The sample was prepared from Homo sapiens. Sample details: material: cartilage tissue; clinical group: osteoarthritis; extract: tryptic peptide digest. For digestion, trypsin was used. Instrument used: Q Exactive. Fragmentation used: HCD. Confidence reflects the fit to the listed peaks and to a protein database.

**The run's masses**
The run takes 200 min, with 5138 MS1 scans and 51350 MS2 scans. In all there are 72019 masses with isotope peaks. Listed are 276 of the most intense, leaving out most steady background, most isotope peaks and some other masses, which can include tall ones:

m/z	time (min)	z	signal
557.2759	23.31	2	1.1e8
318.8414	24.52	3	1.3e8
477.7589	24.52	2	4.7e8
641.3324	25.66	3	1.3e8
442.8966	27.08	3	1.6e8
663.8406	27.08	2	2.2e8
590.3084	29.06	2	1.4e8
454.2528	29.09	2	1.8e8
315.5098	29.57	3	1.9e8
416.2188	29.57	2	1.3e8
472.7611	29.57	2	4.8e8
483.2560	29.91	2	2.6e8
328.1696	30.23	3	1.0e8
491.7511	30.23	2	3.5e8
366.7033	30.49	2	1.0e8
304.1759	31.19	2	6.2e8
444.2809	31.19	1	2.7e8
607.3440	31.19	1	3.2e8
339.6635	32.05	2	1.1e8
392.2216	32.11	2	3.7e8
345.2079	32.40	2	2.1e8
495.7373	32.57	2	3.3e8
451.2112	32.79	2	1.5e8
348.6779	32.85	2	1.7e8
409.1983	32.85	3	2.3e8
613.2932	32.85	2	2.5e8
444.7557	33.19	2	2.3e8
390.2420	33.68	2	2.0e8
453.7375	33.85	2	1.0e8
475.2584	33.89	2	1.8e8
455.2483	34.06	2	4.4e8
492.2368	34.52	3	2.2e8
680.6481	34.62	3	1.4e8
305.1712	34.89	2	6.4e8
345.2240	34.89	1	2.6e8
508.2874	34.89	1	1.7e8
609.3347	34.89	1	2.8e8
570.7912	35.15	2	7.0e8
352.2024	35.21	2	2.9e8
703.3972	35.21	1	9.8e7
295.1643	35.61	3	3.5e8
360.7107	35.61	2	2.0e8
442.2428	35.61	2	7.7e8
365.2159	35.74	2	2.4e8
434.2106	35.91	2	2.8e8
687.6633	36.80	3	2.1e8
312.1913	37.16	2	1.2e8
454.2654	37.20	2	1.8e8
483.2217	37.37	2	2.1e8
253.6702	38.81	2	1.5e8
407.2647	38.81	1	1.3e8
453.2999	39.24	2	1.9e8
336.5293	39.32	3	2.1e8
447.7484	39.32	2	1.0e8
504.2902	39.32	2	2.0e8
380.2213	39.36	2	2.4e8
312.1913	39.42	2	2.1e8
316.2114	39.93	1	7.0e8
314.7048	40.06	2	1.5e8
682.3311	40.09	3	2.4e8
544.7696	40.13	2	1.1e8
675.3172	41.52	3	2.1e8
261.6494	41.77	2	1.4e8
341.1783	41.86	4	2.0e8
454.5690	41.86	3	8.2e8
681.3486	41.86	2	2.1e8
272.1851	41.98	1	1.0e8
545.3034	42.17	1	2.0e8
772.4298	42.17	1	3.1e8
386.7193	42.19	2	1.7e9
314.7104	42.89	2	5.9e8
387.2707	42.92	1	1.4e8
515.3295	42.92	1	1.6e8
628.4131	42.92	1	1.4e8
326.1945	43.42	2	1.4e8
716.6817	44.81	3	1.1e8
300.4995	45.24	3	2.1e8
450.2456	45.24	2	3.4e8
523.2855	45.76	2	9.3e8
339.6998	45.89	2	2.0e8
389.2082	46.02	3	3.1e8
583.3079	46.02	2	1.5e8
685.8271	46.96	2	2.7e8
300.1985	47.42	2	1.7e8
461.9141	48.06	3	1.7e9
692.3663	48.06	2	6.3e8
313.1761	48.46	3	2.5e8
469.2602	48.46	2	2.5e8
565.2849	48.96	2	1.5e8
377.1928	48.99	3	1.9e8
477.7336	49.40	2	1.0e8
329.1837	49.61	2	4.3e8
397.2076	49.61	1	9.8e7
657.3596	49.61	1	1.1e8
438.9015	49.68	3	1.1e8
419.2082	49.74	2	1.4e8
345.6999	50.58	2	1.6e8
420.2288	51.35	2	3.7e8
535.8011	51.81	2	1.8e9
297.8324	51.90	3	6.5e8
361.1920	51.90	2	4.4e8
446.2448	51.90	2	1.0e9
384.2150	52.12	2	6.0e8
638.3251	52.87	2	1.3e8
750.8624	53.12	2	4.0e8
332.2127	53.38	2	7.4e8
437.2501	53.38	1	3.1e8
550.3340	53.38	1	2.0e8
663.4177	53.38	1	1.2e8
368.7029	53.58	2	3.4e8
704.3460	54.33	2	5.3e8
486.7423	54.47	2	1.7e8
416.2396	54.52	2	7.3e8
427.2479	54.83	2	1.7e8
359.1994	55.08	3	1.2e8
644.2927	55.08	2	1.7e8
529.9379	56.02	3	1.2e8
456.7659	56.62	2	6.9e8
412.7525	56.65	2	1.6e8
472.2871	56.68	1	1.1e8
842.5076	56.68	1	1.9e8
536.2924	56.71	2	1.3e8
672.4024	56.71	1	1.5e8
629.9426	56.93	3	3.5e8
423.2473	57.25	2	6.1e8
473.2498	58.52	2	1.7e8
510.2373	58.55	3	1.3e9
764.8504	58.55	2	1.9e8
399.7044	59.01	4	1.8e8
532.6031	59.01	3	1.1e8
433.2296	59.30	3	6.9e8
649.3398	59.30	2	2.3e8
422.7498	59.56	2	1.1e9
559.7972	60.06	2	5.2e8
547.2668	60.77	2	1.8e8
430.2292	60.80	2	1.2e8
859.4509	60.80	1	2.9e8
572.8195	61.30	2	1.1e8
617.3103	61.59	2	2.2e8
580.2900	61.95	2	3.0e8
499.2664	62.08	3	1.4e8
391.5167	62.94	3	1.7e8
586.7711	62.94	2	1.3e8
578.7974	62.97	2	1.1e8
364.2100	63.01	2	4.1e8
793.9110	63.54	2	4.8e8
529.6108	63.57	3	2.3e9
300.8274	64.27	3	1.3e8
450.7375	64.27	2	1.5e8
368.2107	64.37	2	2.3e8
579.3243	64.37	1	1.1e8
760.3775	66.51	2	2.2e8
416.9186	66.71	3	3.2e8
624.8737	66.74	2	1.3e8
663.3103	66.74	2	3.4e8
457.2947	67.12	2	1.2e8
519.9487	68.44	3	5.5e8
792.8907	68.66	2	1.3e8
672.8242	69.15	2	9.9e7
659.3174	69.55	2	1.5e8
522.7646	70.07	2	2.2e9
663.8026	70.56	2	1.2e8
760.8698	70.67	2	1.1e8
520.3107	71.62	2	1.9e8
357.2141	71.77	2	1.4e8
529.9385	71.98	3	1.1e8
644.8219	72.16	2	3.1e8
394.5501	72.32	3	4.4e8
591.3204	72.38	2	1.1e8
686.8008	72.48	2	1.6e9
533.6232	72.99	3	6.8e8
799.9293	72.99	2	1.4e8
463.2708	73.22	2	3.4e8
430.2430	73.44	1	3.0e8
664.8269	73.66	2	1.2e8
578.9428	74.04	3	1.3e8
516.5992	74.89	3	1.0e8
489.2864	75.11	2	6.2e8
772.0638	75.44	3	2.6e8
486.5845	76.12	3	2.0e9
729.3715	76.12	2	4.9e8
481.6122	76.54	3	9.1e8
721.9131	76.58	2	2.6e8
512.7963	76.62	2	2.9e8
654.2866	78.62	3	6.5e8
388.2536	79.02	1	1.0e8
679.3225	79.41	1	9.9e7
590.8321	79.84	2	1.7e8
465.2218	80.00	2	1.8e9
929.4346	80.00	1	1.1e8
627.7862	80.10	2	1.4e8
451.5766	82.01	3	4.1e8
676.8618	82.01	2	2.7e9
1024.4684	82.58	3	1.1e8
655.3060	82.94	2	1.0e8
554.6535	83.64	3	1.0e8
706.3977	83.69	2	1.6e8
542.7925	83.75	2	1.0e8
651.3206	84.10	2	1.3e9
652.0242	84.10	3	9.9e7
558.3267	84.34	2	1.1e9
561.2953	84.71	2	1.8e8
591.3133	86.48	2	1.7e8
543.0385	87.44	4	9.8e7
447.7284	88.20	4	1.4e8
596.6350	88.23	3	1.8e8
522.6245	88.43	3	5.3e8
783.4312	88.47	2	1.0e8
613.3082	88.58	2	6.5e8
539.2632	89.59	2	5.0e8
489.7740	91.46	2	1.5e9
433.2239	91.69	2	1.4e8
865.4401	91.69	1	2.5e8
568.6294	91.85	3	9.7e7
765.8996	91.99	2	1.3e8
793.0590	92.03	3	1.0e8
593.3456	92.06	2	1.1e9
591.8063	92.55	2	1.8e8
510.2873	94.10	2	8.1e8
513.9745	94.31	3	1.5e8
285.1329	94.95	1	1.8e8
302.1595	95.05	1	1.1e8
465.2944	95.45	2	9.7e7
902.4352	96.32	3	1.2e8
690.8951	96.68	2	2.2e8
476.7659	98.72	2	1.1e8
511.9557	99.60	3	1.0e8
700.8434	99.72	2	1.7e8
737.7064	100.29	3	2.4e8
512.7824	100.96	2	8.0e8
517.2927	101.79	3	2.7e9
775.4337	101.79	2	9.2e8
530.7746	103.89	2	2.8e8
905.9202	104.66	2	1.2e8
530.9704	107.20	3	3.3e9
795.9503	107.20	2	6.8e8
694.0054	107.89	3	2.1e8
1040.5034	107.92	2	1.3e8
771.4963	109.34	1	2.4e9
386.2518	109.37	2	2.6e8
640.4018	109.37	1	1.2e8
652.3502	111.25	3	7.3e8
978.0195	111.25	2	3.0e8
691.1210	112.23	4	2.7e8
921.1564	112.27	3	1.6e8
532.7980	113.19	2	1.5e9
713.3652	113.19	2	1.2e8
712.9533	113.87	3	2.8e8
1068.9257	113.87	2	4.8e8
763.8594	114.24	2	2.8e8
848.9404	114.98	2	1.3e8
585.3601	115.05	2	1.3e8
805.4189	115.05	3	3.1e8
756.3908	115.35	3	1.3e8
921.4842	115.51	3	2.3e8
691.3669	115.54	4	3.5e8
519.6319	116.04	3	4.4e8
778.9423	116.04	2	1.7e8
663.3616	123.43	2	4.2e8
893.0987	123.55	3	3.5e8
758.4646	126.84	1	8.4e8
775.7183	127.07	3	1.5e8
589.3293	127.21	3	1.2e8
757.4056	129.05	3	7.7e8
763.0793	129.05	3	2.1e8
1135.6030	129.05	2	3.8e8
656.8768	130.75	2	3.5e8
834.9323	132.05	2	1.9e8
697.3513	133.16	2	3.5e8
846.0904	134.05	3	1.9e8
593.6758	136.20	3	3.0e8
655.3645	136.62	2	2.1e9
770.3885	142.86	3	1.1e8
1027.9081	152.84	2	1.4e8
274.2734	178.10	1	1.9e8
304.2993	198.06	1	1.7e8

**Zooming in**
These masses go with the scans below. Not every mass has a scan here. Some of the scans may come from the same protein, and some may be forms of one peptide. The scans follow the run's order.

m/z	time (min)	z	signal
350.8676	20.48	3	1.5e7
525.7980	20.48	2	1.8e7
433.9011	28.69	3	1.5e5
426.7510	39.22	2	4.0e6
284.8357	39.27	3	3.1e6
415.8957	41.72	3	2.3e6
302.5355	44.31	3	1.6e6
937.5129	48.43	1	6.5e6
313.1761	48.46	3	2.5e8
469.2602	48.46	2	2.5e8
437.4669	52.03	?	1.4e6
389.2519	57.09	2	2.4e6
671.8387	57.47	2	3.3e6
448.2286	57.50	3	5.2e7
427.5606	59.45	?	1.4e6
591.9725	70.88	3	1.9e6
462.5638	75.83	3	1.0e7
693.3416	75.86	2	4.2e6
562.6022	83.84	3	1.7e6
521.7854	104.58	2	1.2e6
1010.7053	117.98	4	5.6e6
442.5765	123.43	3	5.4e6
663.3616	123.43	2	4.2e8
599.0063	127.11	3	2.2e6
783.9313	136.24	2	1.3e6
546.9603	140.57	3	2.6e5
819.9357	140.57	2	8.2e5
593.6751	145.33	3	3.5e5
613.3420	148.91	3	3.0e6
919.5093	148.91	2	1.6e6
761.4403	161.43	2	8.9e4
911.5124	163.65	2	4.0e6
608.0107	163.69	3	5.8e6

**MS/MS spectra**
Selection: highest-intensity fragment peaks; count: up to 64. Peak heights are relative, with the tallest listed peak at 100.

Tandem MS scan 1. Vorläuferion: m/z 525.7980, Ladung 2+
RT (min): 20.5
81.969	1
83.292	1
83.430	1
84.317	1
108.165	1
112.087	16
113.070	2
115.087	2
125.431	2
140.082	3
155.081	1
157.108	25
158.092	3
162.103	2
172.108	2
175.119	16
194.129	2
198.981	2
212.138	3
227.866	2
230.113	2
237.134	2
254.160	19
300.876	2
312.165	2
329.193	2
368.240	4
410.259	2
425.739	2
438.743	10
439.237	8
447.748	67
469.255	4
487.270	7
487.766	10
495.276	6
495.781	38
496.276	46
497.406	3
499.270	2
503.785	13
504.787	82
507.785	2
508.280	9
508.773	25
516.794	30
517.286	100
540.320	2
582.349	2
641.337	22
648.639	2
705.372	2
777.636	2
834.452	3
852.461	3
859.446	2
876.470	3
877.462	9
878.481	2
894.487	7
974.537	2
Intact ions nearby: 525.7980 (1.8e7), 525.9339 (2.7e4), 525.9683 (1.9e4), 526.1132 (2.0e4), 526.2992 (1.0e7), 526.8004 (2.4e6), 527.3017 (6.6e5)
Labelled peaks: {"175.119": "y1+ +R", "329.193": "y3+ +PG", "641.337": "y7+", "894.487": "y9+ +PR", "447.748": "y9++", "254.160": "b2+ +RP", "410.259": "b3+ +R", "876.470": "b9+", "438.743": "b9++", "157.108": "y1-H2O+", "158.092": "y1-NH3+", "312.165": "y3-NH3+", "469.255": "y5-H2O+", "877.462": "y9-NH3+", "439.237": "y9-NH3++", "237.134": "b2-NH3+", "705.372": "b7-NH3+", "859.446": "b9-NH3+", "516.794": "parent-H2O++", "517.286": "parent-NH3++", "155.081": "internal PG", "112.087": "R-NH3 immonium"}
Top candidate: RPRPGTGPGR (99%)

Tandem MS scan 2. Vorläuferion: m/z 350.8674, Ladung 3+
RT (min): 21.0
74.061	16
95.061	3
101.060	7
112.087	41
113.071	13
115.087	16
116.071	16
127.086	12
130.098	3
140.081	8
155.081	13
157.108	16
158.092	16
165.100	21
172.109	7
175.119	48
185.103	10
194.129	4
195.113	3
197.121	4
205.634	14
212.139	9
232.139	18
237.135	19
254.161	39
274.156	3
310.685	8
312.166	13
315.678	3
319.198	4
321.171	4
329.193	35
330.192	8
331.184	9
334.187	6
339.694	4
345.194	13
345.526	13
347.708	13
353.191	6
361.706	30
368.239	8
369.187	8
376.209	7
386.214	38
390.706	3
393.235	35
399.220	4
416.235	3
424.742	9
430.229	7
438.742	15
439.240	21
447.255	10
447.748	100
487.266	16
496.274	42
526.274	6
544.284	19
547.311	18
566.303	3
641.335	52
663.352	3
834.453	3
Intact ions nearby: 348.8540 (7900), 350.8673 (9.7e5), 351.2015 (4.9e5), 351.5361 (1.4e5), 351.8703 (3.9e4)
The same neutral mass as scan 1, in a different charge state and at about the same time. The peaks in common include scan 1's b2+, b9++, y1+, y3+, y7+ and y9++.
Labelled peaks: {"175.119": "y1+ +R", "232.139": "y2+ +G", "329.193": "y3+ +P", "165.100": "y3++", "386.214": "y4+ +G", "487.266": "y5+ +T", "544.284": "y6+ +G", "641.335": "y7+ +P", "321.171": "y7++", "399.220": "y8++ +R", "447.748": "y9++ +P", "254.161": "b2+ +RP", "205.634": "b3++ +R", "361.706": "b7++", "438.742": "b9++ +PG", "157.108": "y1-H2O+", "158.092": "y1-NH3+", "312.166": "y3-NH3+", "369.187": "y4-NH3+", "526.274": "y6-H2O+", "390.706": "y8-NH3++", "439.240": "y9-NH3++", "237.135": "b2-NH3+", "393.235": "b3-NH3+", "197.121": "b3-NH3++", "547.311": "b5-NH3+", "274.156": "b5-NH3++", "353.191": "b7-NH3++", "430.229": "b9-NH3++", "345.194": "parent-NH3+++", "127.086": "internal PG-CO", "155.081": "internal PG", "566.303": "internal PRPGTG", "74.061": "T immonium", "112.087": "R-NH3 immonium", "345.526": "parent-NH3+++ iso1"}
Top candidate: RPRPGTGPGR (99%)

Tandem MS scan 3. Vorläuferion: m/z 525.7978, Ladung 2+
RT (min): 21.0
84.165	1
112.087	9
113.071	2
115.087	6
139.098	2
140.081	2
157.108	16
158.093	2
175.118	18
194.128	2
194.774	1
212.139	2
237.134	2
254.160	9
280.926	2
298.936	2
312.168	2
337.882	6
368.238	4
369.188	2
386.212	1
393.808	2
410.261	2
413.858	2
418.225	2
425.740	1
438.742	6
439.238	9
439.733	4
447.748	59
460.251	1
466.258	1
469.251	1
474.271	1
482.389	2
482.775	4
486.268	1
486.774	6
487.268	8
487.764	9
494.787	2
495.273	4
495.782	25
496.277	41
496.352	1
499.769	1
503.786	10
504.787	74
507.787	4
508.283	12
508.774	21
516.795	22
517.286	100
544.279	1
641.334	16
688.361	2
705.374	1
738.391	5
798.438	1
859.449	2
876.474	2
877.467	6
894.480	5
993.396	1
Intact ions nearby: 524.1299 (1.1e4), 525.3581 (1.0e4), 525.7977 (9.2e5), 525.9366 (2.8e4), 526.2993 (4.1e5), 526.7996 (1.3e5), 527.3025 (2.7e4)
The same precursor as scan 1. Shared peaks include scan 1's b2+, b3+, b9+, b9++, y1+, y7+, y9+ and y9++.
Labelled peaks: {"175.118": "y1+ +R", "386.212": "y4+ +GPG", "544.279": "y6+ +GT", "641.334": "y7+ +P", "894.480": "y9+ +PR", "447.748": "y9++", "254.160": "b2+ +RP", "410.261": "b3+ +R", "876.474": "b9+", "438.742": "b9++", "157.108": "y1-H2O+", "158.093": "y1-NH3+", "312.168": "y3-NH3+", "369.188": "y4-NH3+", "469.251": "y5-H2O+", "877.467": "y9-NH3+", "439.238": "y9-NH3++", "237.134": "b2-NH3+", "705.374": "b7-NH3+", "859.449": "b9-NH3+", "516.795": "parent-H2O++", "517.286": "parent-NH3++", "112.087": "R-NH3 immonium"}
Top candidate: RPRPGTGPGR (99%)

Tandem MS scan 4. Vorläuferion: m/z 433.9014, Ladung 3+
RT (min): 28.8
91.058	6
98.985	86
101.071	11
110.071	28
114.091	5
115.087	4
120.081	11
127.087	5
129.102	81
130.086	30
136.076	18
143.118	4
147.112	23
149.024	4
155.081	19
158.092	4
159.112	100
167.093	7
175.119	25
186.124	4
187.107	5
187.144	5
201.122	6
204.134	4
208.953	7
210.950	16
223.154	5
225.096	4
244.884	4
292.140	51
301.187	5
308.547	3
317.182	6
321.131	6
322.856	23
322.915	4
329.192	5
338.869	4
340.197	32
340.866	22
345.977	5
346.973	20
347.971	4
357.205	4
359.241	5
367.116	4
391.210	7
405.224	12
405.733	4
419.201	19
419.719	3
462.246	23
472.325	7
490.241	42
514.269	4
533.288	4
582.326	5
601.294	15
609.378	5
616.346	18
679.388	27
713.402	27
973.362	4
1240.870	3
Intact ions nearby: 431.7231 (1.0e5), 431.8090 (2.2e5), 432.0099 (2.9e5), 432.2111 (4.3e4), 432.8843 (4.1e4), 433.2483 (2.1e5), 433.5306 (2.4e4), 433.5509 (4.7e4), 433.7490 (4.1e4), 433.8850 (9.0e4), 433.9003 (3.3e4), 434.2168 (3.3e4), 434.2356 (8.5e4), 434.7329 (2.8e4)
Labelled peaks: {"175.119": "y1+ +R", "616.346": "y5+", "713.402": "y6+ +P", "357.205": "y6++", "405.733": "y7++ +P", "419.201": "b3+ +RDF", "490.241": "b4+ +A", "158.092": "y1-NH3+", "391.210": "a3+", "462.246": "a4+", "101.071": "Q immonium", "120.081": "F immonium"}
Top candidate: RDFAPPGQQKR (80%)

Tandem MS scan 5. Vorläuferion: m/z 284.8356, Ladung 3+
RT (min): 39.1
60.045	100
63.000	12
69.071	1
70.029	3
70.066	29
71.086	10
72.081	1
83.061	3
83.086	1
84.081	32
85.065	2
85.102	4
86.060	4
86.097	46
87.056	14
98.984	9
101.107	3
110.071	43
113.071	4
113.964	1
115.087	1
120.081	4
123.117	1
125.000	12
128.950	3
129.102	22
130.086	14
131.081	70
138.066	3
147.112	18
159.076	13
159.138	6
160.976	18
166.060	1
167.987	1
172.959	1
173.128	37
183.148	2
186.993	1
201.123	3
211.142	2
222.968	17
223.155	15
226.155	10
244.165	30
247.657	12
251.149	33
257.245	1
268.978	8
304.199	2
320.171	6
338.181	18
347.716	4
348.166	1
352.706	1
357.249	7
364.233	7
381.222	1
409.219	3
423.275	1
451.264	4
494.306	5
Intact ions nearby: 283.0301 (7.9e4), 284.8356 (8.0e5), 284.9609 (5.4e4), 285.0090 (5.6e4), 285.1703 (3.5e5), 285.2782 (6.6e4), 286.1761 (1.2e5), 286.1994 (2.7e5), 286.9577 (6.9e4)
Labelled peaks: {"147.112": "y1+ +K", "244.165": "y2+ +P", "357.249": "y3+ +L", "494.306": "y4+ +H", "247.657": "y4++", "304.199": "y5++ +L", "347.716": "y6++ +S", "159.076": "b2+ +SA", "129.102": "y1-H2O+", "130.086": "y1-NH3+", "226.155": "y2-H2O+", "60.045": "a1+", "131.081": "a2+", "173.128": "internal SL-CO", "183.148": "internal LP-CO", "201.123": "internal SL", "211.142": "internal LP", "223.155": "internal LH-CO", "251.149": "internal LH", "320.171": "internal SLH-H2O", "338.181": "internal SLH", "364.233": "internal LHL", "409.219": "internal ASLH", "451.264": "internal SLHL", "70.066": "P immonium", "84.081": "K-NH3 immonium", "86.097": "L/I immonium", "101.107": "K immonium", "110.071": "H immonium"}
Top candidate: SASLHLPK (99%)

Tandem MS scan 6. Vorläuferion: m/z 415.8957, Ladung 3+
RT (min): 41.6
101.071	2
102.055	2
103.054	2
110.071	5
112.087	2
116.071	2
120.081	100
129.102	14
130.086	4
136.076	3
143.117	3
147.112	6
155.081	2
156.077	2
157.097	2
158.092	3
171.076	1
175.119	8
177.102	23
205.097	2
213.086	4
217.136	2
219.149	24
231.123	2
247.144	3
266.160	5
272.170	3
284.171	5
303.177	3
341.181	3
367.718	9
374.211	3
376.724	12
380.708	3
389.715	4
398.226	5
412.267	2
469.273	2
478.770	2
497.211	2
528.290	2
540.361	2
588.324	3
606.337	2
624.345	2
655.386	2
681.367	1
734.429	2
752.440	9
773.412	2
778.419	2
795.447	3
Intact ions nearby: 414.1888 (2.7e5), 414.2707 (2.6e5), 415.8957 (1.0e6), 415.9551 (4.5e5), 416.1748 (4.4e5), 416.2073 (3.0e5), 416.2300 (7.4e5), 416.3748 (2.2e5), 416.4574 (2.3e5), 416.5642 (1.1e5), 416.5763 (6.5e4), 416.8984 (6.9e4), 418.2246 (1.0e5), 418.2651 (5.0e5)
Labelled peaks: none
Top candidate: unassigned

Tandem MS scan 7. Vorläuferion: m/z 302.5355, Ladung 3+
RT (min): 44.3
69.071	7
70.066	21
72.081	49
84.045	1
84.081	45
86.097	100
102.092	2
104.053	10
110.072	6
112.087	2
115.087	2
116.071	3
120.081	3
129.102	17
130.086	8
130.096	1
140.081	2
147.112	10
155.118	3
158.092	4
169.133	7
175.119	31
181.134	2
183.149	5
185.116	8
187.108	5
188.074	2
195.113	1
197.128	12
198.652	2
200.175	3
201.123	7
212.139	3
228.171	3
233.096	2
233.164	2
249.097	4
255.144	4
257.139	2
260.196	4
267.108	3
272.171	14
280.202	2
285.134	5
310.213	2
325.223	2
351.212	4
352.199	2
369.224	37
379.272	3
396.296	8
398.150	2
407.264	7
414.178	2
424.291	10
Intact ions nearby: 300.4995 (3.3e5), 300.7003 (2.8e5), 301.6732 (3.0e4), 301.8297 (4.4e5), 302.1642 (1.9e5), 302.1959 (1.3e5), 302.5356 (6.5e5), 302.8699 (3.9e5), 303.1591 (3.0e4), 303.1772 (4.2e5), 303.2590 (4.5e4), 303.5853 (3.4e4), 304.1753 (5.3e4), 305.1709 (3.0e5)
Labelled peaks: {"175.119": "y1+ +R", "272.171": "y2+ +P", "369.224": "y3+ +P", "185.116": "y3++", "228.171": "b2+ +KV", "325.223": "b3+ +P", "424.291": "b4+ +V", "158.092": "y1-NH3+", "255.144": "y2-NH3+", "351.212": "y3-H2O+", "352.199": "y3-NH3+", "407.264": "b4-NH3+", "200.175": "a2+", "396.296": "a4+", "169.133": "internal VP-CO", "195.113": "internal PP", "197.128": "internal VP", "310.213": "internal PVI", "70.066": "P immonium", "72.081": "V immonium", "84.081": "K-NH3 immonium", "86.097": "L/I immonium", "112.087": "R-NH3 immonium"}
Top candidate: KVPVIPPR (99%)

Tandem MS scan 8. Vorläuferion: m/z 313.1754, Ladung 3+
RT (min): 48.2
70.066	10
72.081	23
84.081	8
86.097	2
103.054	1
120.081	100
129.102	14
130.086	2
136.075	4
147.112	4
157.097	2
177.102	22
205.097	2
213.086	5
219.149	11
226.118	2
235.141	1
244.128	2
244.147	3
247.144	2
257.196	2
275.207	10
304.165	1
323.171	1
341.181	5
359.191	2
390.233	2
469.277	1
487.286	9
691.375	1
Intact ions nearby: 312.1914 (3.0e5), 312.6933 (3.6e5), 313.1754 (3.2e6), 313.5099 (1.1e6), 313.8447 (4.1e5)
Labelled peaks: {"147.112": "y1+ +K", "275.207": "y2+ +K", "390.233": "y3+ +D", "487.286": "y4+ +P", "244.147": "y4++", "691.375": "y6+ +GF", "247.144": "b2+ +FV", "304.165": "b3+ +G", "129.102": "y1-H2O+", "130.086": "y1-NH3+", "257.196": "y2-H2O+", "469.277": "y4-H2O+", "235.141": "y4-H2O++", "219.149": "a2+", "157.097": "internal VG", "177.102": "internal GF-CO", "205.097": "internal GF", "213.086": "internal PD", "244.128": "internal DK", "341.181": "internal PDK", "70.066": "P immonium", "72.081": "V immonium", "84.081": "K-NH3 immonium", "120.081": "F immonium"}
Top candidate: FVGFPDKK (99%)

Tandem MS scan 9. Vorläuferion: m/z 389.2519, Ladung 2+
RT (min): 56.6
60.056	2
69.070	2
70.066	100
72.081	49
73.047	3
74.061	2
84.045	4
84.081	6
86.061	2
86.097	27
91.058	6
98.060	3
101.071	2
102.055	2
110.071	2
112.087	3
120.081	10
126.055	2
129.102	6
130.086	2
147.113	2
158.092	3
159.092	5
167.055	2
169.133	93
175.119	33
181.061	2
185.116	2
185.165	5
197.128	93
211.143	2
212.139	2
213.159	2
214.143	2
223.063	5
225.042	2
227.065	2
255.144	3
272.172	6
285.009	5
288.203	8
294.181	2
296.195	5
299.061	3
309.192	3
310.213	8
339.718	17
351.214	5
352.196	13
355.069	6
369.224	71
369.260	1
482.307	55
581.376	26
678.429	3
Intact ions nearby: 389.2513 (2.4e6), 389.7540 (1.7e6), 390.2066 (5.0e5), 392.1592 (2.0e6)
Against scan 7, this peptide measures about 128.10 Da lighter. The peaks in common include that scan's y1+, y2+ and y3+. Moved by the same mass: scan 7's b3+ to 197.128 (b2+ here), b4+ to 296.195 (b3+ here).
Labelled peaks: {"175.119": "y1+ +R", "272.172": "y2+ +P", "369.224": "y3+ +P", "482.307": "y4+ +I", "581.376": "y5+ +V", "678.429": "y6+ +P", "339.718": "y6++", "197.128": "b2+ +VP", "296.195": "b3+ +V", "158.092": "y1-NH3+", "255.144": "y2-NH3+", "351.214": "y3-H2O+", "352.196": "y3-NH3+", "169.133": "a2+", "185.165": "internal VI-CO", "211.143": "internal IP", "213.159": "internal VI", "310.213": "internal PVI", "70.066": "P immonium", "72.081": "V immonium", "86.097": "L/I immonium", "112.087": "R-NH3 immonium"}
Top candidate: VPVIPPR (99%)

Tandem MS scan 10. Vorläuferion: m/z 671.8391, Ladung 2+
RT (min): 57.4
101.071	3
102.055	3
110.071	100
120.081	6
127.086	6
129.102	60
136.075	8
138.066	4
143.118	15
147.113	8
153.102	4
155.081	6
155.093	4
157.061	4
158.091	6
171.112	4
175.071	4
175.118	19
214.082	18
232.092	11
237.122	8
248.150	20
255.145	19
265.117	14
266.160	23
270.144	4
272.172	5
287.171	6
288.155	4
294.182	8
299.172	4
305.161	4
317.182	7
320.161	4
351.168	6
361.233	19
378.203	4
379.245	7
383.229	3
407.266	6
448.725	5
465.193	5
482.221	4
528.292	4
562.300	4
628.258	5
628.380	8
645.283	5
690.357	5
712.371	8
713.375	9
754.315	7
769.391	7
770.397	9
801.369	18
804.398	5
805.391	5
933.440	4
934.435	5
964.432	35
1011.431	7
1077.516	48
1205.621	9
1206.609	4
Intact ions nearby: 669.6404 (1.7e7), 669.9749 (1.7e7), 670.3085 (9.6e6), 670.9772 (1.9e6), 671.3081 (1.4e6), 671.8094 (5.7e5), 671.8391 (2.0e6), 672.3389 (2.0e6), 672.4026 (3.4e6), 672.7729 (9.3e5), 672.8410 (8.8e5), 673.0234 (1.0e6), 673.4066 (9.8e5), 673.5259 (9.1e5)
Labelled peaks: {"175.118": "y1+ +R", "482.221": "y3+ +C(cam)F", "645.283": "y4+ +Y", "801.369": "y6+ +GV", "964.432": "y7+ +Y", "1077.516": "y8+ +L", "1205.621": "y9+ +K", "266.160": "b2+ +HK", "379.245": "b3+ +L", "158.091": "y1-NH3+", "305.161": "y2-NH3+", "465.193": "y3-NH3+", "628.258": "y4-NH3+", "248.150": "b2-H2O+", "361.233": "b3-H2O+", "320.161": "internal YGV", "110.071": "H immonium", "120.081": "F immonium", "136.075": "Y immonium"}
Top candidate: HKLYGVYC(cam)FR (99%)

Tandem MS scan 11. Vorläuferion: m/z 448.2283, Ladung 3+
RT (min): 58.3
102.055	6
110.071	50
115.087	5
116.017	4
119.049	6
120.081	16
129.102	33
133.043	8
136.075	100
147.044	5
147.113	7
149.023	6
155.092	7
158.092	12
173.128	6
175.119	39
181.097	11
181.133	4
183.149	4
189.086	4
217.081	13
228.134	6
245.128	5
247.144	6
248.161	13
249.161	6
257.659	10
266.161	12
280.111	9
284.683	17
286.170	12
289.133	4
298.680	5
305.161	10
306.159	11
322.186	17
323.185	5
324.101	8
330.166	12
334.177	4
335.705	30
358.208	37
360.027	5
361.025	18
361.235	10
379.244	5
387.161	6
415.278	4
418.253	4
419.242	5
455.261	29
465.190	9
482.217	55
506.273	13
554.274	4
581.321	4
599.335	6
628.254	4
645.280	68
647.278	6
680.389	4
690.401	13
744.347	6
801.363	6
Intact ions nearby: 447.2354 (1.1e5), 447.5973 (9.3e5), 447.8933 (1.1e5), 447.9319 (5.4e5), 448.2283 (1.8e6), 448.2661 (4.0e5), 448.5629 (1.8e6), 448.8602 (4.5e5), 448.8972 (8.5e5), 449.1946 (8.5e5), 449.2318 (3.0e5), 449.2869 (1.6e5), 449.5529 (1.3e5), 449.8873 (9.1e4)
The same neutral mass as scan 10, in a different charge state. Shared peaks include that scan's b2+, b3+, y1+, y3+, y4+ and y6+.
Labelled peaks: {"175.119": "y1+ +R", "322.186": "y2+ +F", "482.217": "y3+ +C(cam)", "645.280": "y4+ +Y", "744.347": "y5+ +V", "801.363": "y6+ +G", "266.161": "b2+ +HK", "379.244": "b3+ +L", "158.092": "y1-NH3+", "305.161": "y2-NH3+", "465.190": "y3-NH3+", "628.254": "y4-NH3+", "361.235": "b3-H2O+", "581.321": "b5-H2O+", "680.389": "b6-H2O+", "324.101": "internal YC(cam)", "334.177": "internal LYG", "110.071": "H immonium", "120.081": "F immonium", "133.043": "C(cam) immonium", "136.075": "Y immonium"}
Top candidate: HKLYGVYC(cam)FR (99%)

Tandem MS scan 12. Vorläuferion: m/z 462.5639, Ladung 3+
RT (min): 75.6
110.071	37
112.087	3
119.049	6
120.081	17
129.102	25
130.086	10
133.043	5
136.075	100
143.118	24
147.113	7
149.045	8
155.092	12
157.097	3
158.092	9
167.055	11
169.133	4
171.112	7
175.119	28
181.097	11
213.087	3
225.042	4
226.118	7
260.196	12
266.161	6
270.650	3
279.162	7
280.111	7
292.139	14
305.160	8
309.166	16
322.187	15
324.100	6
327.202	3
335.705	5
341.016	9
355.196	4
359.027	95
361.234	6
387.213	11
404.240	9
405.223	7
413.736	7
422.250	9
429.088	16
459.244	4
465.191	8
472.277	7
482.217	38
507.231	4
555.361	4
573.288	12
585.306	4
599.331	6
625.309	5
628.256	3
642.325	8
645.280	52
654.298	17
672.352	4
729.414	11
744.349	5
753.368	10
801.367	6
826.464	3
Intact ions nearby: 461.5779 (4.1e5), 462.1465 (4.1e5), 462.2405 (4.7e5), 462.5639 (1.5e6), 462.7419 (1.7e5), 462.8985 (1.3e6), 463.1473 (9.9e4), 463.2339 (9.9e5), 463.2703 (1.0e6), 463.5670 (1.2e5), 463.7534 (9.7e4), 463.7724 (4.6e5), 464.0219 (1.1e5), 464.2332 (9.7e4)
Against scan 10, the neutral mass is about 43.01 Da heavier. The peaks in common include that scan's y1+, y3+, y4+ and y6+. Moved by the same mass: that scan's b2+ to 309.166, b3+ to 422.250.
Labelled peaks: {"175.119": "y1+ +R", "322.187": "y2+ +F", "482.217": "y3+ +C(cam)", "645.280": "y4+ +Y", "744.349": "y5+ +V", "801.367": "y6+ +G", "309.166": "b2+ +HK(carb)", "422.250": "b3+ +L", "158.092": "y1-NH3+", "305.160": "y2-NH3+", "465.191": "y3-NH3+", "628.256": "y4-NH3+", "292.139": "b2-NH3+", "404.240": "b3-H2O+", "405.223": "b3-NH3+", "625.309": "b5-NH3+", "129.102": "internal GV-CO", "157.097": "internal GV", "324.100": "internal YC(cam)", "110.071": "H immonium", "112.087": "R-NH3 immonium", "120.081": "F immonium", "133.043": "C(cam) immonium", "136.075": "Y immonium"}
Top candidate: HK(carb)LYGVYC(cam)FR (85%)

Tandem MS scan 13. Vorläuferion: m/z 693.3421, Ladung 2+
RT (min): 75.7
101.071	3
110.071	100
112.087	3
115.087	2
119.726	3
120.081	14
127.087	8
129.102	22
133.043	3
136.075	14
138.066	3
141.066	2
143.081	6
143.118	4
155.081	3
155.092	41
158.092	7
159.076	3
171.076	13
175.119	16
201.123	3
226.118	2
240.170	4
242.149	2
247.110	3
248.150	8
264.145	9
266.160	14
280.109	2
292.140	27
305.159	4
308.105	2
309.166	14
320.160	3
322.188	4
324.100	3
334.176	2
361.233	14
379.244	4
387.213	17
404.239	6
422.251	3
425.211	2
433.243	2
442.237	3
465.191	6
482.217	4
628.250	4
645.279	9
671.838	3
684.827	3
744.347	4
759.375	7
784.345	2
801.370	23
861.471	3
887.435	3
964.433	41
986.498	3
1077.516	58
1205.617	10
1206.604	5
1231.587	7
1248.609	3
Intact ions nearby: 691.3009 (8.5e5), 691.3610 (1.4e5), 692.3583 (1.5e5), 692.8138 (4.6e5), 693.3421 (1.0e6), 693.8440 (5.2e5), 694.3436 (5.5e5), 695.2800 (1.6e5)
The same neutral mass as scan 12, in a different charge state and at about the same time. Shared peaks include scan 12's b2+, b3+, y1+, y2+, y3+, y4+, y5+ and y6+.
Labelled peaks: {"175.119": "y1+ +R", "322.188": "y2+ +F", "482.217": "y3+ +C(cam)", "645.279": "y4+ +Y", "744.347": "y5+ +V", "801.370": "y6+ +G", "964.433": "y7+ +Y", "1077.516": "y8+ +L", "1248.609": "y9+ +K(carb)", "309.166": "b2+ +HK(carb)", "422.251": "b3+ +L", "158.092": "y1-NH3+", "305.159": "y2-NH3+", "465.191": "y3-NH3+", "628.250": "y4-NH3+", "784.345": "y6-NH3+", "1231.587": "y9-NH3+", "292.140": "b2-NH3+", "404.239": "b3-H2O+", "887.435": "b7-NH3+", "684.827": "parent-NH3++", "280.109": "internal C(cam)F-CO", "308.105": "internal C(cam)F", "320.160": "internal YGV", "324.100": "internal YC(cam)", "334.176": "internal LYG", "433.243": "internal LYGV", "110.071": "H immonium", "112.087": "R-NH3 immonium", "120.081": "F immonium", "133.043": "C(cam) immonium", "136.075": "Y immonium"}
Top candidate: HK(carb)LYGVYC(cam)FR (90%)

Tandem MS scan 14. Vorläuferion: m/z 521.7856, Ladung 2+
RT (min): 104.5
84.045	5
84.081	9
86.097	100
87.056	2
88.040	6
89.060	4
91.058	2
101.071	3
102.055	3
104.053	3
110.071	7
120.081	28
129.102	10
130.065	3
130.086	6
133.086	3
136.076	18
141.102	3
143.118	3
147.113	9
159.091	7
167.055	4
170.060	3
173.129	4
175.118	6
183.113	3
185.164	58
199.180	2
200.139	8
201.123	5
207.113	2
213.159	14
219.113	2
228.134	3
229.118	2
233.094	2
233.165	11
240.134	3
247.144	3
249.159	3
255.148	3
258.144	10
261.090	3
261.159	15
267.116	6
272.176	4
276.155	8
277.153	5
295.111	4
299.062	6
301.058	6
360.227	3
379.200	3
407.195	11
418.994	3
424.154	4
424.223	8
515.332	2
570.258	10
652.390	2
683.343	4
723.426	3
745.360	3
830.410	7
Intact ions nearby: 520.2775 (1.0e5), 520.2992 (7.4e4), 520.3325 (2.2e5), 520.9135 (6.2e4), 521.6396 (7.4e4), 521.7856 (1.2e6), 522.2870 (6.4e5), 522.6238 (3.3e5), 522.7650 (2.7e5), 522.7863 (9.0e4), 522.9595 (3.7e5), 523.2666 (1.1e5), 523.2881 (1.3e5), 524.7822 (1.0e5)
Labelled peaks: {"147.113": "y1+ +K", "276.155": "y2+ +E", "407.195": "y3+ +M", "570.258": "y4+ +Y", "683.343": "y5+ +L", "830.410": "y6+ +F", "213.159": "b2+ +LV", "360.227": "b3+ +F", "129.102": "y1-H2O+", "130.086": "y1-NH3+", "258.144": "y2-H2O+", "185.164": "a2+", "233.094": "internal ME-CO", "233.165": "internal FL-CO", "247.144": "internal VF", "249.159": "internal LY-CO", "261.090": "internal ME", "261.159": "internal FL", "267.116": "internal YM-CO", "277.153": "internal LY", "295.111": "internal YM", "424.154": "internal YME", "424.223": "internal FLY", "84.045": "E-H2O immonium", "84.081": "K-NH3 immonium", "86.097": "L/I immonium", "102.055": "E immonium", "104.053": "M immonium", "120.081": "F immonium", "136.076": "Y immonium"}
Top candidate: LVFLYMEK (99%)

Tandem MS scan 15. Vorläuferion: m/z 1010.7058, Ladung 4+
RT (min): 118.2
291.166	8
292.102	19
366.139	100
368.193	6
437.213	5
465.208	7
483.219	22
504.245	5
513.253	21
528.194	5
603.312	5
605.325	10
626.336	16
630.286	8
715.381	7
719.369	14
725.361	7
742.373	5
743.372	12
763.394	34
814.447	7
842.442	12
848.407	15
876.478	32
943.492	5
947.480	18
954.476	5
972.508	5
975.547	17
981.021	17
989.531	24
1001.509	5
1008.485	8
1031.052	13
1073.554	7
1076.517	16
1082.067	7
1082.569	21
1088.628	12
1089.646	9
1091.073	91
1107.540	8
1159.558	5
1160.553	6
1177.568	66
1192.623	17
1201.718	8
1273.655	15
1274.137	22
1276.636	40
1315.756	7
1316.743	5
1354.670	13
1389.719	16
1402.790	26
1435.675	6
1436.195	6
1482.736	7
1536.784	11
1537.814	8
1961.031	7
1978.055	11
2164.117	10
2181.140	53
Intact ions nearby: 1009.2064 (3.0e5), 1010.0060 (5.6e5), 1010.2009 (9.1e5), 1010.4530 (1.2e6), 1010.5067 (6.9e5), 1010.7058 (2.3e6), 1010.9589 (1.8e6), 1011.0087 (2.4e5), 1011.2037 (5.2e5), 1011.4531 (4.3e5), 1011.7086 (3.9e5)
Labelled peaks: none
Top candidate: unidentified

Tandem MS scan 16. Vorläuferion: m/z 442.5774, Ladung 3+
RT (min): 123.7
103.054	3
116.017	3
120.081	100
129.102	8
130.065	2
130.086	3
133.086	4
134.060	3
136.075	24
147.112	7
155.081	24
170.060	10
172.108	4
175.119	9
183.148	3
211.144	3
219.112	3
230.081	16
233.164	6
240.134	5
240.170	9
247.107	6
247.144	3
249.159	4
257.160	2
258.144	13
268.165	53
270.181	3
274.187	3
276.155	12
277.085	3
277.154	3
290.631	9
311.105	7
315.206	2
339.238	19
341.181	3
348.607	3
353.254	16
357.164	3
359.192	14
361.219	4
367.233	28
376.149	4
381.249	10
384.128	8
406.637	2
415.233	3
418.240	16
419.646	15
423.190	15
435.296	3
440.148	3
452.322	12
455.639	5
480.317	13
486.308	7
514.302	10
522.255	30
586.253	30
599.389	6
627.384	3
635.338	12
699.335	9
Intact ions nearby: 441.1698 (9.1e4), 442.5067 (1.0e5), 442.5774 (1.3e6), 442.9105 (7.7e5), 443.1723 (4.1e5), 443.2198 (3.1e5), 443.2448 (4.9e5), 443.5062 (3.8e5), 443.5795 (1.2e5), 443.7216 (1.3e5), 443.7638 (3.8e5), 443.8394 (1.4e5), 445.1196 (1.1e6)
Labelled peaks: {"147.112": "y1+ +K", "276.155": "y2+ +E", "423.190": "y3+ +M(ox)", "586.253": "y4+ +Y", "699.335": "y5+ +L", "211.144": "b2+ +LP", "268.165": "b3+ +G", "381.249": "b4+ +L", "480.317": "b5+ +V", "627.384": "b6+ +F", "129.102": "y1-H2O+", "130.086": "y1-NH3+", "258.144": "y2-H2O+", "359.192": "y3-CH4SO+", "522.255": "y4-CH4SO+", "635.338": "y5-CH4SO+", "183.148": "a2+", "240.170": "a3+", "353.254": "a4+", "452.322": "a5+", "599.389": "a6+", "155.081": "internal PG", "247.144": "internal VF", "249.159": "internal LY-CO", "270.181": "internal GLV", "277.085": "internal M(ox)E", "277.154": "internal LY", "311.105": "internal YM(ox)", "367.233": "internal PGLV", "440.148": "internal YM(ox)E", "514.302": "internal PGLVF", "120.081": "F immonium", "136.075": "Y immonium"}
Top candidate: LPGLVFLYM(ox)EK (99%)

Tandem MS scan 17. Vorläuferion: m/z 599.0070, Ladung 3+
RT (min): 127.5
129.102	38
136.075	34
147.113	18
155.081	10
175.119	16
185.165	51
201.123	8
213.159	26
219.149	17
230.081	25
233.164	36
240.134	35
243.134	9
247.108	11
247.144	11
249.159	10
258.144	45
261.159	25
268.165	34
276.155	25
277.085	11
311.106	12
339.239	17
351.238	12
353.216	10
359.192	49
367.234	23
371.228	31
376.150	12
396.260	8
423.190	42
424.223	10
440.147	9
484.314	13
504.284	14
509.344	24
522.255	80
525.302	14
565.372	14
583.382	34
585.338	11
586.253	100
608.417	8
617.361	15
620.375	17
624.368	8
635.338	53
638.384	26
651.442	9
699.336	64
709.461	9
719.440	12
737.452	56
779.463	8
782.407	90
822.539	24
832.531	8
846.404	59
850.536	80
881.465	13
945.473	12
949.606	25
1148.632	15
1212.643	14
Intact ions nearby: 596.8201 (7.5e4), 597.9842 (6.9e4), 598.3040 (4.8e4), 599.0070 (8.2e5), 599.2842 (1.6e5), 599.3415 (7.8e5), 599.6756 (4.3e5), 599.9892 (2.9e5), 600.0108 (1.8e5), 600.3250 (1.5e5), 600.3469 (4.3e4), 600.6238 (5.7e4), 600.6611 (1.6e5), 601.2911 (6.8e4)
Relative to scan 16, this peptide measures about 469.29 Da heavier. Shared peaks include that scan's y1+, y2+, y3+, y4+ and y5+. Shifted by that mass: that scan's b3+ to 737.452 (b7+ here), b4+ to 850.536 (b8+ here), b5+ to 949.606 (b9+ here).
Labelled peaks: {"147.113": "y1+ +K", "276.155": "y2+ +E", "423.190": "y3+ +M(ox)", "586.253": "y4+ +Y", "699.336": "y5+ +L", "846.404": "y6+ +F", "945.473": "y7+ +V", "213.159": "b2+ +VL", "583.382": "b5+ +EKL", "737.452": "b7+ +PG", "850.536": "b8+ +L", "949.606": "b9+ +V", "129.102": "y1-H2O+", "258.144": "y2-H2O+", "359.192": "y3-CH4SO+", "522.255": "y4-CH4SO+", "635.338": "y5-CH4SO+", "782.407": "y6-CH4SO+", "1148.632": "y10-CH4SO+", "565.372": "b5-H2O+", "719.440": "b7-H2O+", "832.531": "b8-H2O+", "185.165": "a2+", "709.461": "a7+", "822.539": "a8+", "155.081": "internal PG", "219.149": "internal VF-CO", "233.164": "internal FL-CO", "243.134": "internal LE", "247.144": "internal VF", "261.159": "internal FL", "268.165": "internal LPG", "277.085": "internal M(ox)E", "311.106": "internal YM(ox)", "339.239": "internal KLP", "353.216": "internal LEK-H2O", "367.234": "internal PGLV", "371.228": "internal LEK", "396.260": "internal KLPG", "424.223": "internal FLY", "440.147": "internal YM(ox)E", "484.314": "internal LEKL", "136.075": "Y immonium"}
Top candidate: VLEKLPGLVFLYM(ox)EK (99%)

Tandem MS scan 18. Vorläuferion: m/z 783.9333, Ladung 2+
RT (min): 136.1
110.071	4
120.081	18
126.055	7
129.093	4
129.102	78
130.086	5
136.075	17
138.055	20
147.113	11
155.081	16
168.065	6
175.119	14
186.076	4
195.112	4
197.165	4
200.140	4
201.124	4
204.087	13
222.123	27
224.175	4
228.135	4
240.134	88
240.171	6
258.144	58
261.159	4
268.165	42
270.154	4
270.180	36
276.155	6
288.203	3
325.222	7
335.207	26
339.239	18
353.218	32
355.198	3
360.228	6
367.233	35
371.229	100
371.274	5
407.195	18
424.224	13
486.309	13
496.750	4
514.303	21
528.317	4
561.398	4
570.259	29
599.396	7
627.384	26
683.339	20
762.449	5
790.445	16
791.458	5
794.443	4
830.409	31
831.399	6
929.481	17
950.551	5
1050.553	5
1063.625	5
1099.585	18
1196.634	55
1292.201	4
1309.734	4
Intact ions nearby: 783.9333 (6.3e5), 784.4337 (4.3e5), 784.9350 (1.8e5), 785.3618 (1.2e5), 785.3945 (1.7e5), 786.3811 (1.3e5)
Relative to scan 14, the neutral mass is about 524.30 Da heavier. Recurring here: scan 14's y1+, y2+, y3+, y4+, y5+ and y6+.
Labelled peaks: {"147.113": "y1+ +K", "276.155": "y2+ +E", "407.195": "y3+ +M", "570.259": "y4+ +Y", "683.339": "y5+ +L", "830.409": "y6+ +F", "929.481": "y7+ +V", "1099.585": "y9+ +GL", "1196.634": "y10+ +P", "258.144": "b2+ +EK", "371.229": "b3+ +L", "129.102": "y1-H2O+", "130.086": "y1-NH3+", "240.134": "b2-H2O+", "353.218": "b3-H2O+", "360.228": "b7-H2O++", "155.081": "internal PG", "261.159": "internal FL", "268.165": "internal LPG", "270.180": "internal GLV", "339.239": "internal KLP", "367.233": "internal PGLV", "424.224": "internal FLY", "514.303": "internal PGLVF", "627.384": "internal PGLVFL", "120.081": "F immonium", "136.075": "Y immonium"}
Top candidate: EKLPGLVFLYMEK (99%)

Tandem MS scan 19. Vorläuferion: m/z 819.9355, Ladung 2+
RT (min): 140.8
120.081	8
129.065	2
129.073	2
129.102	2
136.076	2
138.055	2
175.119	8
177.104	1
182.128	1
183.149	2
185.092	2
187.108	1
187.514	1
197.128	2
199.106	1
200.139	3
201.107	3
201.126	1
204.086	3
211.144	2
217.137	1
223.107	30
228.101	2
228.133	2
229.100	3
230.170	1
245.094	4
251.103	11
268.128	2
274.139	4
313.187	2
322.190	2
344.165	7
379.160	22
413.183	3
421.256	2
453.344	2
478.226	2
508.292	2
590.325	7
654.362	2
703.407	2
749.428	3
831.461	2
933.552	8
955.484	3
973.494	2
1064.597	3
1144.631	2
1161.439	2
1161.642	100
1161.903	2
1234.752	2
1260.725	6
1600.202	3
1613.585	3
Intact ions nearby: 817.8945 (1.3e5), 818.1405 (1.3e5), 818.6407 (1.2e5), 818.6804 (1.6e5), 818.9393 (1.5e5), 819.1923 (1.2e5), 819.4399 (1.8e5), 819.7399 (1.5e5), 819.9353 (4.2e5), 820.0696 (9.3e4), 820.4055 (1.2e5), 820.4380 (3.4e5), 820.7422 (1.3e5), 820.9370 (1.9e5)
Labelled peaks: {"175.119": "y1+ +R", "322.190": "y2+ +F", "421.256": "y3+ +V", "508.292": "y4+ +S", "749.428": "y6+ +QL", "933.552": "y8+ +LA", "1064.597": "y9+ +M", "1161.642": "y10+ +P", "1260.725": "y11+ +V", "251.103": "b2+ +SY", "379.160": "b3+ +Q", "478.226": "b4+ +V", "1144.631": "y10-NH3+", "223.107": "a2+", "187.108": "internal SV", "197.128": "internal VP", "200.139": "internal QV-CO", "201.107": "internal PM-CO", "228.133": "internal QV", "229.100": "internal PM", "313.187": "internal LAQ", "654.362": "internal PMLAQL", "120.081": "F immonium", "136.076": "Y immonium"}
Top candidate: SYQVPMLAQLSVFR (99%)

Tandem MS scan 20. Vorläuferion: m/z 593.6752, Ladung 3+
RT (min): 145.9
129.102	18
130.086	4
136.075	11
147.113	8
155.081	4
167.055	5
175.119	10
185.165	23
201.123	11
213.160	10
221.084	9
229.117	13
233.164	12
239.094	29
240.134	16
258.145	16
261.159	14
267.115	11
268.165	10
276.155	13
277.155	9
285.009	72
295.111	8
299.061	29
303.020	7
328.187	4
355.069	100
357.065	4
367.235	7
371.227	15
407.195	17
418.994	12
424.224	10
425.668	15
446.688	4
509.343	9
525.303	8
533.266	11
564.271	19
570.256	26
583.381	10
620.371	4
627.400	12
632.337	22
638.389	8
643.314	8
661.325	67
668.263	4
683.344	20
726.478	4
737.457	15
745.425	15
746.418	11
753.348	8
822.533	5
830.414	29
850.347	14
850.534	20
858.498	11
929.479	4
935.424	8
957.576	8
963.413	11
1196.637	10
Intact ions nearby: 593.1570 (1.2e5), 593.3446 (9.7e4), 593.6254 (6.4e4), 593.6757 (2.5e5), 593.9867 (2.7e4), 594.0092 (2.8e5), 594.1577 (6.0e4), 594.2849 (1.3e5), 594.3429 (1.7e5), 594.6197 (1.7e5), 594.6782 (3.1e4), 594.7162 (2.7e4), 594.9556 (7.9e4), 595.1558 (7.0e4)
Relative to scan 17, the neutral mass is about 16.00 Da lighter. Shared peaks include scan 17's b2+, b5+, b7+, b8+, y1+ and y2+. Shifted by that mass: scan 17's y3+ to 407.195, y4+ to 570.256, y5+ to 683.344, y6+ to 830.414, y7+ to 929.479.
Labelled peaks: {"147.113": "y1+ +K", "276.155": "y2+ +E", "407.195": "y3+ +M", "570.256": "y4+ +Y", "683.344": "y5+ +L", "830.414": "y6+ +F", "929.479": "y7+ +V", "1196.637": "y10+ +PGL", "213.160": "b2+ +VL", "583.381": "b5+ +EKL", "737.457": "b7+ +PG", "850.534": "b8+ +L", "129.102": "y1-H2O+", "130.086": "y1-NH3+", "258.145": "y2-H2O+", "185.165": "a2+", "268.165": "internal LPG", "367.235": "internal PGLV", "371.227": "internal LEK", "424.224": "internal FLY", "136.075": "Y immonium"}
Top candidate: VLEKLPGLVFLYMEK (99%)

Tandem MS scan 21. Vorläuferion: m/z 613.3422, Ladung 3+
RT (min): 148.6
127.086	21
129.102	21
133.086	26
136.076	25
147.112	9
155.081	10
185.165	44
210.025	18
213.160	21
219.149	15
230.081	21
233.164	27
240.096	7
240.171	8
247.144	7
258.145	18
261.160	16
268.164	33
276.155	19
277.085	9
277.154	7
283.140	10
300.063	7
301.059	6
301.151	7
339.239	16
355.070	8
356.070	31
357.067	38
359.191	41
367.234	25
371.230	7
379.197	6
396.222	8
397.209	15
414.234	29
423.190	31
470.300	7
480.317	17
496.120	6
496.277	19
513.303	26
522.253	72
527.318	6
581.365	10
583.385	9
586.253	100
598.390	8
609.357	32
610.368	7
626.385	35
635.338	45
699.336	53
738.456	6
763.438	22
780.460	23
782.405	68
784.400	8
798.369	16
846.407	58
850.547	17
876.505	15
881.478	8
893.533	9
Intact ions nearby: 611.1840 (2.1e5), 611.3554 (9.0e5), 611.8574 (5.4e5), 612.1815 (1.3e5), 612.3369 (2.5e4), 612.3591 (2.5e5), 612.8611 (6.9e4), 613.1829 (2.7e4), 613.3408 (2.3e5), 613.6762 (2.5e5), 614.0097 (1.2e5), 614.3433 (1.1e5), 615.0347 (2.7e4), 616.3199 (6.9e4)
Relative to scan 17, this peptide measures about 43.01 Da heavier. Recurring here: that scan's b2+, y1+, y2+, y3+, y4+, y5+ and y6+. Shifted by that mass: that scan's b5+ to 626.385, b7+ to 780.460.
Labelled peaks: {"147.112": "y1+ +K", "276.155": "y2+ +E", "423.190": "y3+ +M(ox)", "586.253": "y4+ +Y", "699.336": "y5+ +L", "846.407": "y6+ +F", "213.160": "b2+ +VL", "513.303": "b4+ +EK(carb)", "626.385": "b5+ +L", "780.460": "b7+ +PG", "129.102": "y1-H2O+", "258.145": "y2-H2O+", "359.191": "y3-CH4SO+", "522.253": "y4-CH4SO+", "635.338": "y5-CH4SO+", "782.405": "y6-CH4SO+", "881.478": "y7-CH4SO+", "496.277": "b4-NH3+", "609.357": "b5-NH3+", "763.438": "b7-NH3+", "185.165": "a2+", "598.390": "a5+", "127.086": "internal PG-CO", "155.081": "internal PG", "219.149": "internal VF-CO", "233.164": "internal FL-CO", "247.144": "internal VF", "261.160": "internal FL", "268.164": "internal LPG", "277.085": "internal M(ox)E", "277.154": "internal LY", "283.140": "internal EK(carb)-H2O", "301.151": "internal EK(carb)", "367.234": "internal PGLV", "396.222": "internal LEK(carb)-H2O", "414.234": "internal LEK(carb)", "527.318": "internal LEK(carb)L", "136.076": "Y immonium"}
Top candidate: VLEK(carb)LPGLVFLYM(ox)EK (85%)

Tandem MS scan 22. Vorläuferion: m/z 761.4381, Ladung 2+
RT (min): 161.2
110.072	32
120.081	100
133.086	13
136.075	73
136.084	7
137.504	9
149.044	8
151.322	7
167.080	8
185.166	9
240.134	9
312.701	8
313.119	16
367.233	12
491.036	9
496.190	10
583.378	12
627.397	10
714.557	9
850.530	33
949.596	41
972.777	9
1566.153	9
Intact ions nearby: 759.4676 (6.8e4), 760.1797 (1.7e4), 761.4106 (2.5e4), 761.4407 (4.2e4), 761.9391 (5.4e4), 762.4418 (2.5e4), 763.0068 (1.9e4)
Compared with scan 20, the neutral mass is about 257.14 Da lighter. Shared peaks include scan 20's b5+ and b8+. Shifted by that mass: scan 20's y4+ to 313.119 (y2+ here).
Labelled peaks: {"313.119": "y2+ +YM", "583.378": "b5+", "850.530": "b8+ +PGL", "949.596": "b9+ +V", "185.166": "a2+", "367.233": "internal PGLV", "120.081": "F immonium", "136.075": "Y immonium"}
Top candidate: VLEKLPGLVFLYM (75%)

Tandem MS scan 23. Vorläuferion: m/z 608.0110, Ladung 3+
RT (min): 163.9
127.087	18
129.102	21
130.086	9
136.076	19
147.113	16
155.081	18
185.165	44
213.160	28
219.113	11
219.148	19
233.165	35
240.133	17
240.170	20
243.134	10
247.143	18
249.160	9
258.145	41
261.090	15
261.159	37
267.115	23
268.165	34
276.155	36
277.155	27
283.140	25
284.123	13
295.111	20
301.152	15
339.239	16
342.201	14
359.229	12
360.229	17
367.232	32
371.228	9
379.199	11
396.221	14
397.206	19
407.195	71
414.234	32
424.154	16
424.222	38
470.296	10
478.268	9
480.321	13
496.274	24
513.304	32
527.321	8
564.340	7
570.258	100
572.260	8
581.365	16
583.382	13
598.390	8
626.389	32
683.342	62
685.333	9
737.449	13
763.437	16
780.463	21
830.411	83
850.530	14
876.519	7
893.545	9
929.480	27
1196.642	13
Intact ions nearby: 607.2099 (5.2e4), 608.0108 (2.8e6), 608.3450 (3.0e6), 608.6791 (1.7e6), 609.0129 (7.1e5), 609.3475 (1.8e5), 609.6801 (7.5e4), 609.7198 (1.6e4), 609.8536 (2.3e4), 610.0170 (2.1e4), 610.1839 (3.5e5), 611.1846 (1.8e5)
Compared with scan 21, this peptide measures about 15.99 Da lighter. Recurring here: scan 21's b2+, b4+, b5+, b7+, y1+ and y2+. Shifted by that mass: that scan's y3+ to 407.195, y4+ to 570.258, y5+ to 683.342, y6+ to 830.411.
Labelled peaks: {"147.113": "y1+ +K", "276.155": "y2+ +E", "407.195": "y3+ +M", "570.258": "y4+ +Y", "683.342": "y5+ +L", "830.411": "y6+ +F", "929.480": "y7+ +V", "1196.642": "y10+ +PGL", "213.160": "b2+ +VL", "342.201": "b3+ +E", "513.304": "b4+ +K(carb)", "626.389": "b5+ +L", "780.463": "b7+ +PG", "893.545": "b8+ +L", "129.102": "y1-H2O+", "130.086": "y1-NH3+", "258.145": "y2-H2O+", "496.274": "b4-NH3+", "763.437": "b7-NH3+", "876.519": "b8-NH3+", "185.165": "a2+", "598.390": "a5+", "127.087": "internal PG-CO", "155.081": "internal PG", "219.148": "internal VF-CO", "233.165": "internal FL-CO", "243.134": "internal LE", "247.143": "internal VF", "249.160": "internal LY-CO", "261.090": "internal ME", "261.159": "internal FL", "267.115": "internal YM-CO", "268.165": "internal LPG", "277.155": "internal LY", "283.140": "internal EK(carb)-H2O", "295.111": "internal YM", "301.152": "internal EK(carb)", "360.229": "internal LVF", "367.232": "internal PGLV", "396.221": "internal LEK(carb)-H2O", "414.234": "internal LEK(carb)", "424.154": "internal YME", "424.222": "internal FLY", "527.321": "internal LEK(carb)L", "136.076": "Y immonium"}
Top candidate: VLEK(carb)LPGLVFLYMEK (90%)

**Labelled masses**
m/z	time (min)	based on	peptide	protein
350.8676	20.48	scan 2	RPRPGTGPGR	PRELP
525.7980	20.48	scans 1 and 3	RPRPGTGPGR	PRELP
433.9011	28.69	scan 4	RDFAPPGQQKR (uncertain)	TMEM109, if the peptide is right
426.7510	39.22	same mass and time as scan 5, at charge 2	SASLHLPK	SERPINA1
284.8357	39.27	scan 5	SASLHLPK	SERPINA1
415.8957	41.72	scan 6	no label	-
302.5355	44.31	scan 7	KVPVIPPR	PRELP
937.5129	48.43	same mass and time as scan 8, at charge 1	FVGFPDKK	HAPLN1
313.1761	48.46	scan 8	FVGFPDKK	HAPLN1
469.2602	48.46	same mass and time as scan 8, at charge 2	FVGFPDKK	HAPLN1
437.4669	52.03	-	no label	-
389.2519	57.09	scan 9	VPVIPPR	PRELP
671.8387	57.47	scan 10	HKLYGVYC(cam)FR	HAPLN1
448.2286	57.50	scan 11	HKLYGVYC(cam)FR	HAPLN1
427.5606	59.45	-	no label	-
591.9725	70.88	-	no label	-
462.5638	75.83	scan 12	HK(carb)LYGVYC(cam)FR	HAPLN1
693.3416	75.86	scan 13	HK(carb)LYGVYC(cam)FR	HAPLN1
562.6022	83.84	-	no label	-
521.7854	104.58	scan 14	LVFLYMEK	PRELP
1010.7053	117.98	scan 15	no label	-
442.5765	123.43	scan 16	LPGLVFLYM(ox)EK	PRELP
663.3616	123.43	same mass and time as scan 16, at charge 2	LPGLVFLYM(ox)EK	PRELP
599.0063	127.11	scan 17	VLEKLPGLVFLYM(ox)EK	PRELP
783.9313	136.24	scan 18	EKLPGLVFLYMEK	PRELP
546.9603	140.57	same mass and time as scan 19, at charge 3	SYQVPMLAQLSVFR	SERPINE2
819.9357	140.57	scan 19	SYQVPMLAQLSVFR	SERPINE2
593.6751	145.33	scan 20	VLEKLPGLVFLYMEK	PRELP
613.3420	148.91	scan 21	VLEK(carb)LPGLVFLYM(ox)EK	PRELP
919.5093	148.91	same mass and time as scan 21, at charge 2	VLEK(carb)LPGLVFLYM(ox)EK	PRELP
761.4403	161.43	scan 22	VLEKLPGLVFLYM (uncertain)	PRELP, if the peptide is right
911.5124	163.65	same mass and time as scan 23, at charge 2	VLEK(carb)LPGLVFLYMEK	PRELP
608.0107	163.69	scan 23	VLEK(carb)LPGLVFLYMEK	PRELP

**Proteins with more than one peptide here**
- Scans 1, 2, 3, 7, 9, 14, 16, 17, 18, 20, 21 and 23: 7 peptides of Prolargin (PRELP, P51888). These scans cover residues 25-34, 96-103 and 145-159 of its 382 residues. Scan 22 may belong here too.
- Scans 8, 10, 11, 12 and 13: 2 peptides of Hyaluronan and proteoglycan link protein 1 (HAPLN1, P10915). These scans cover residues 334-351 of its 354 residues.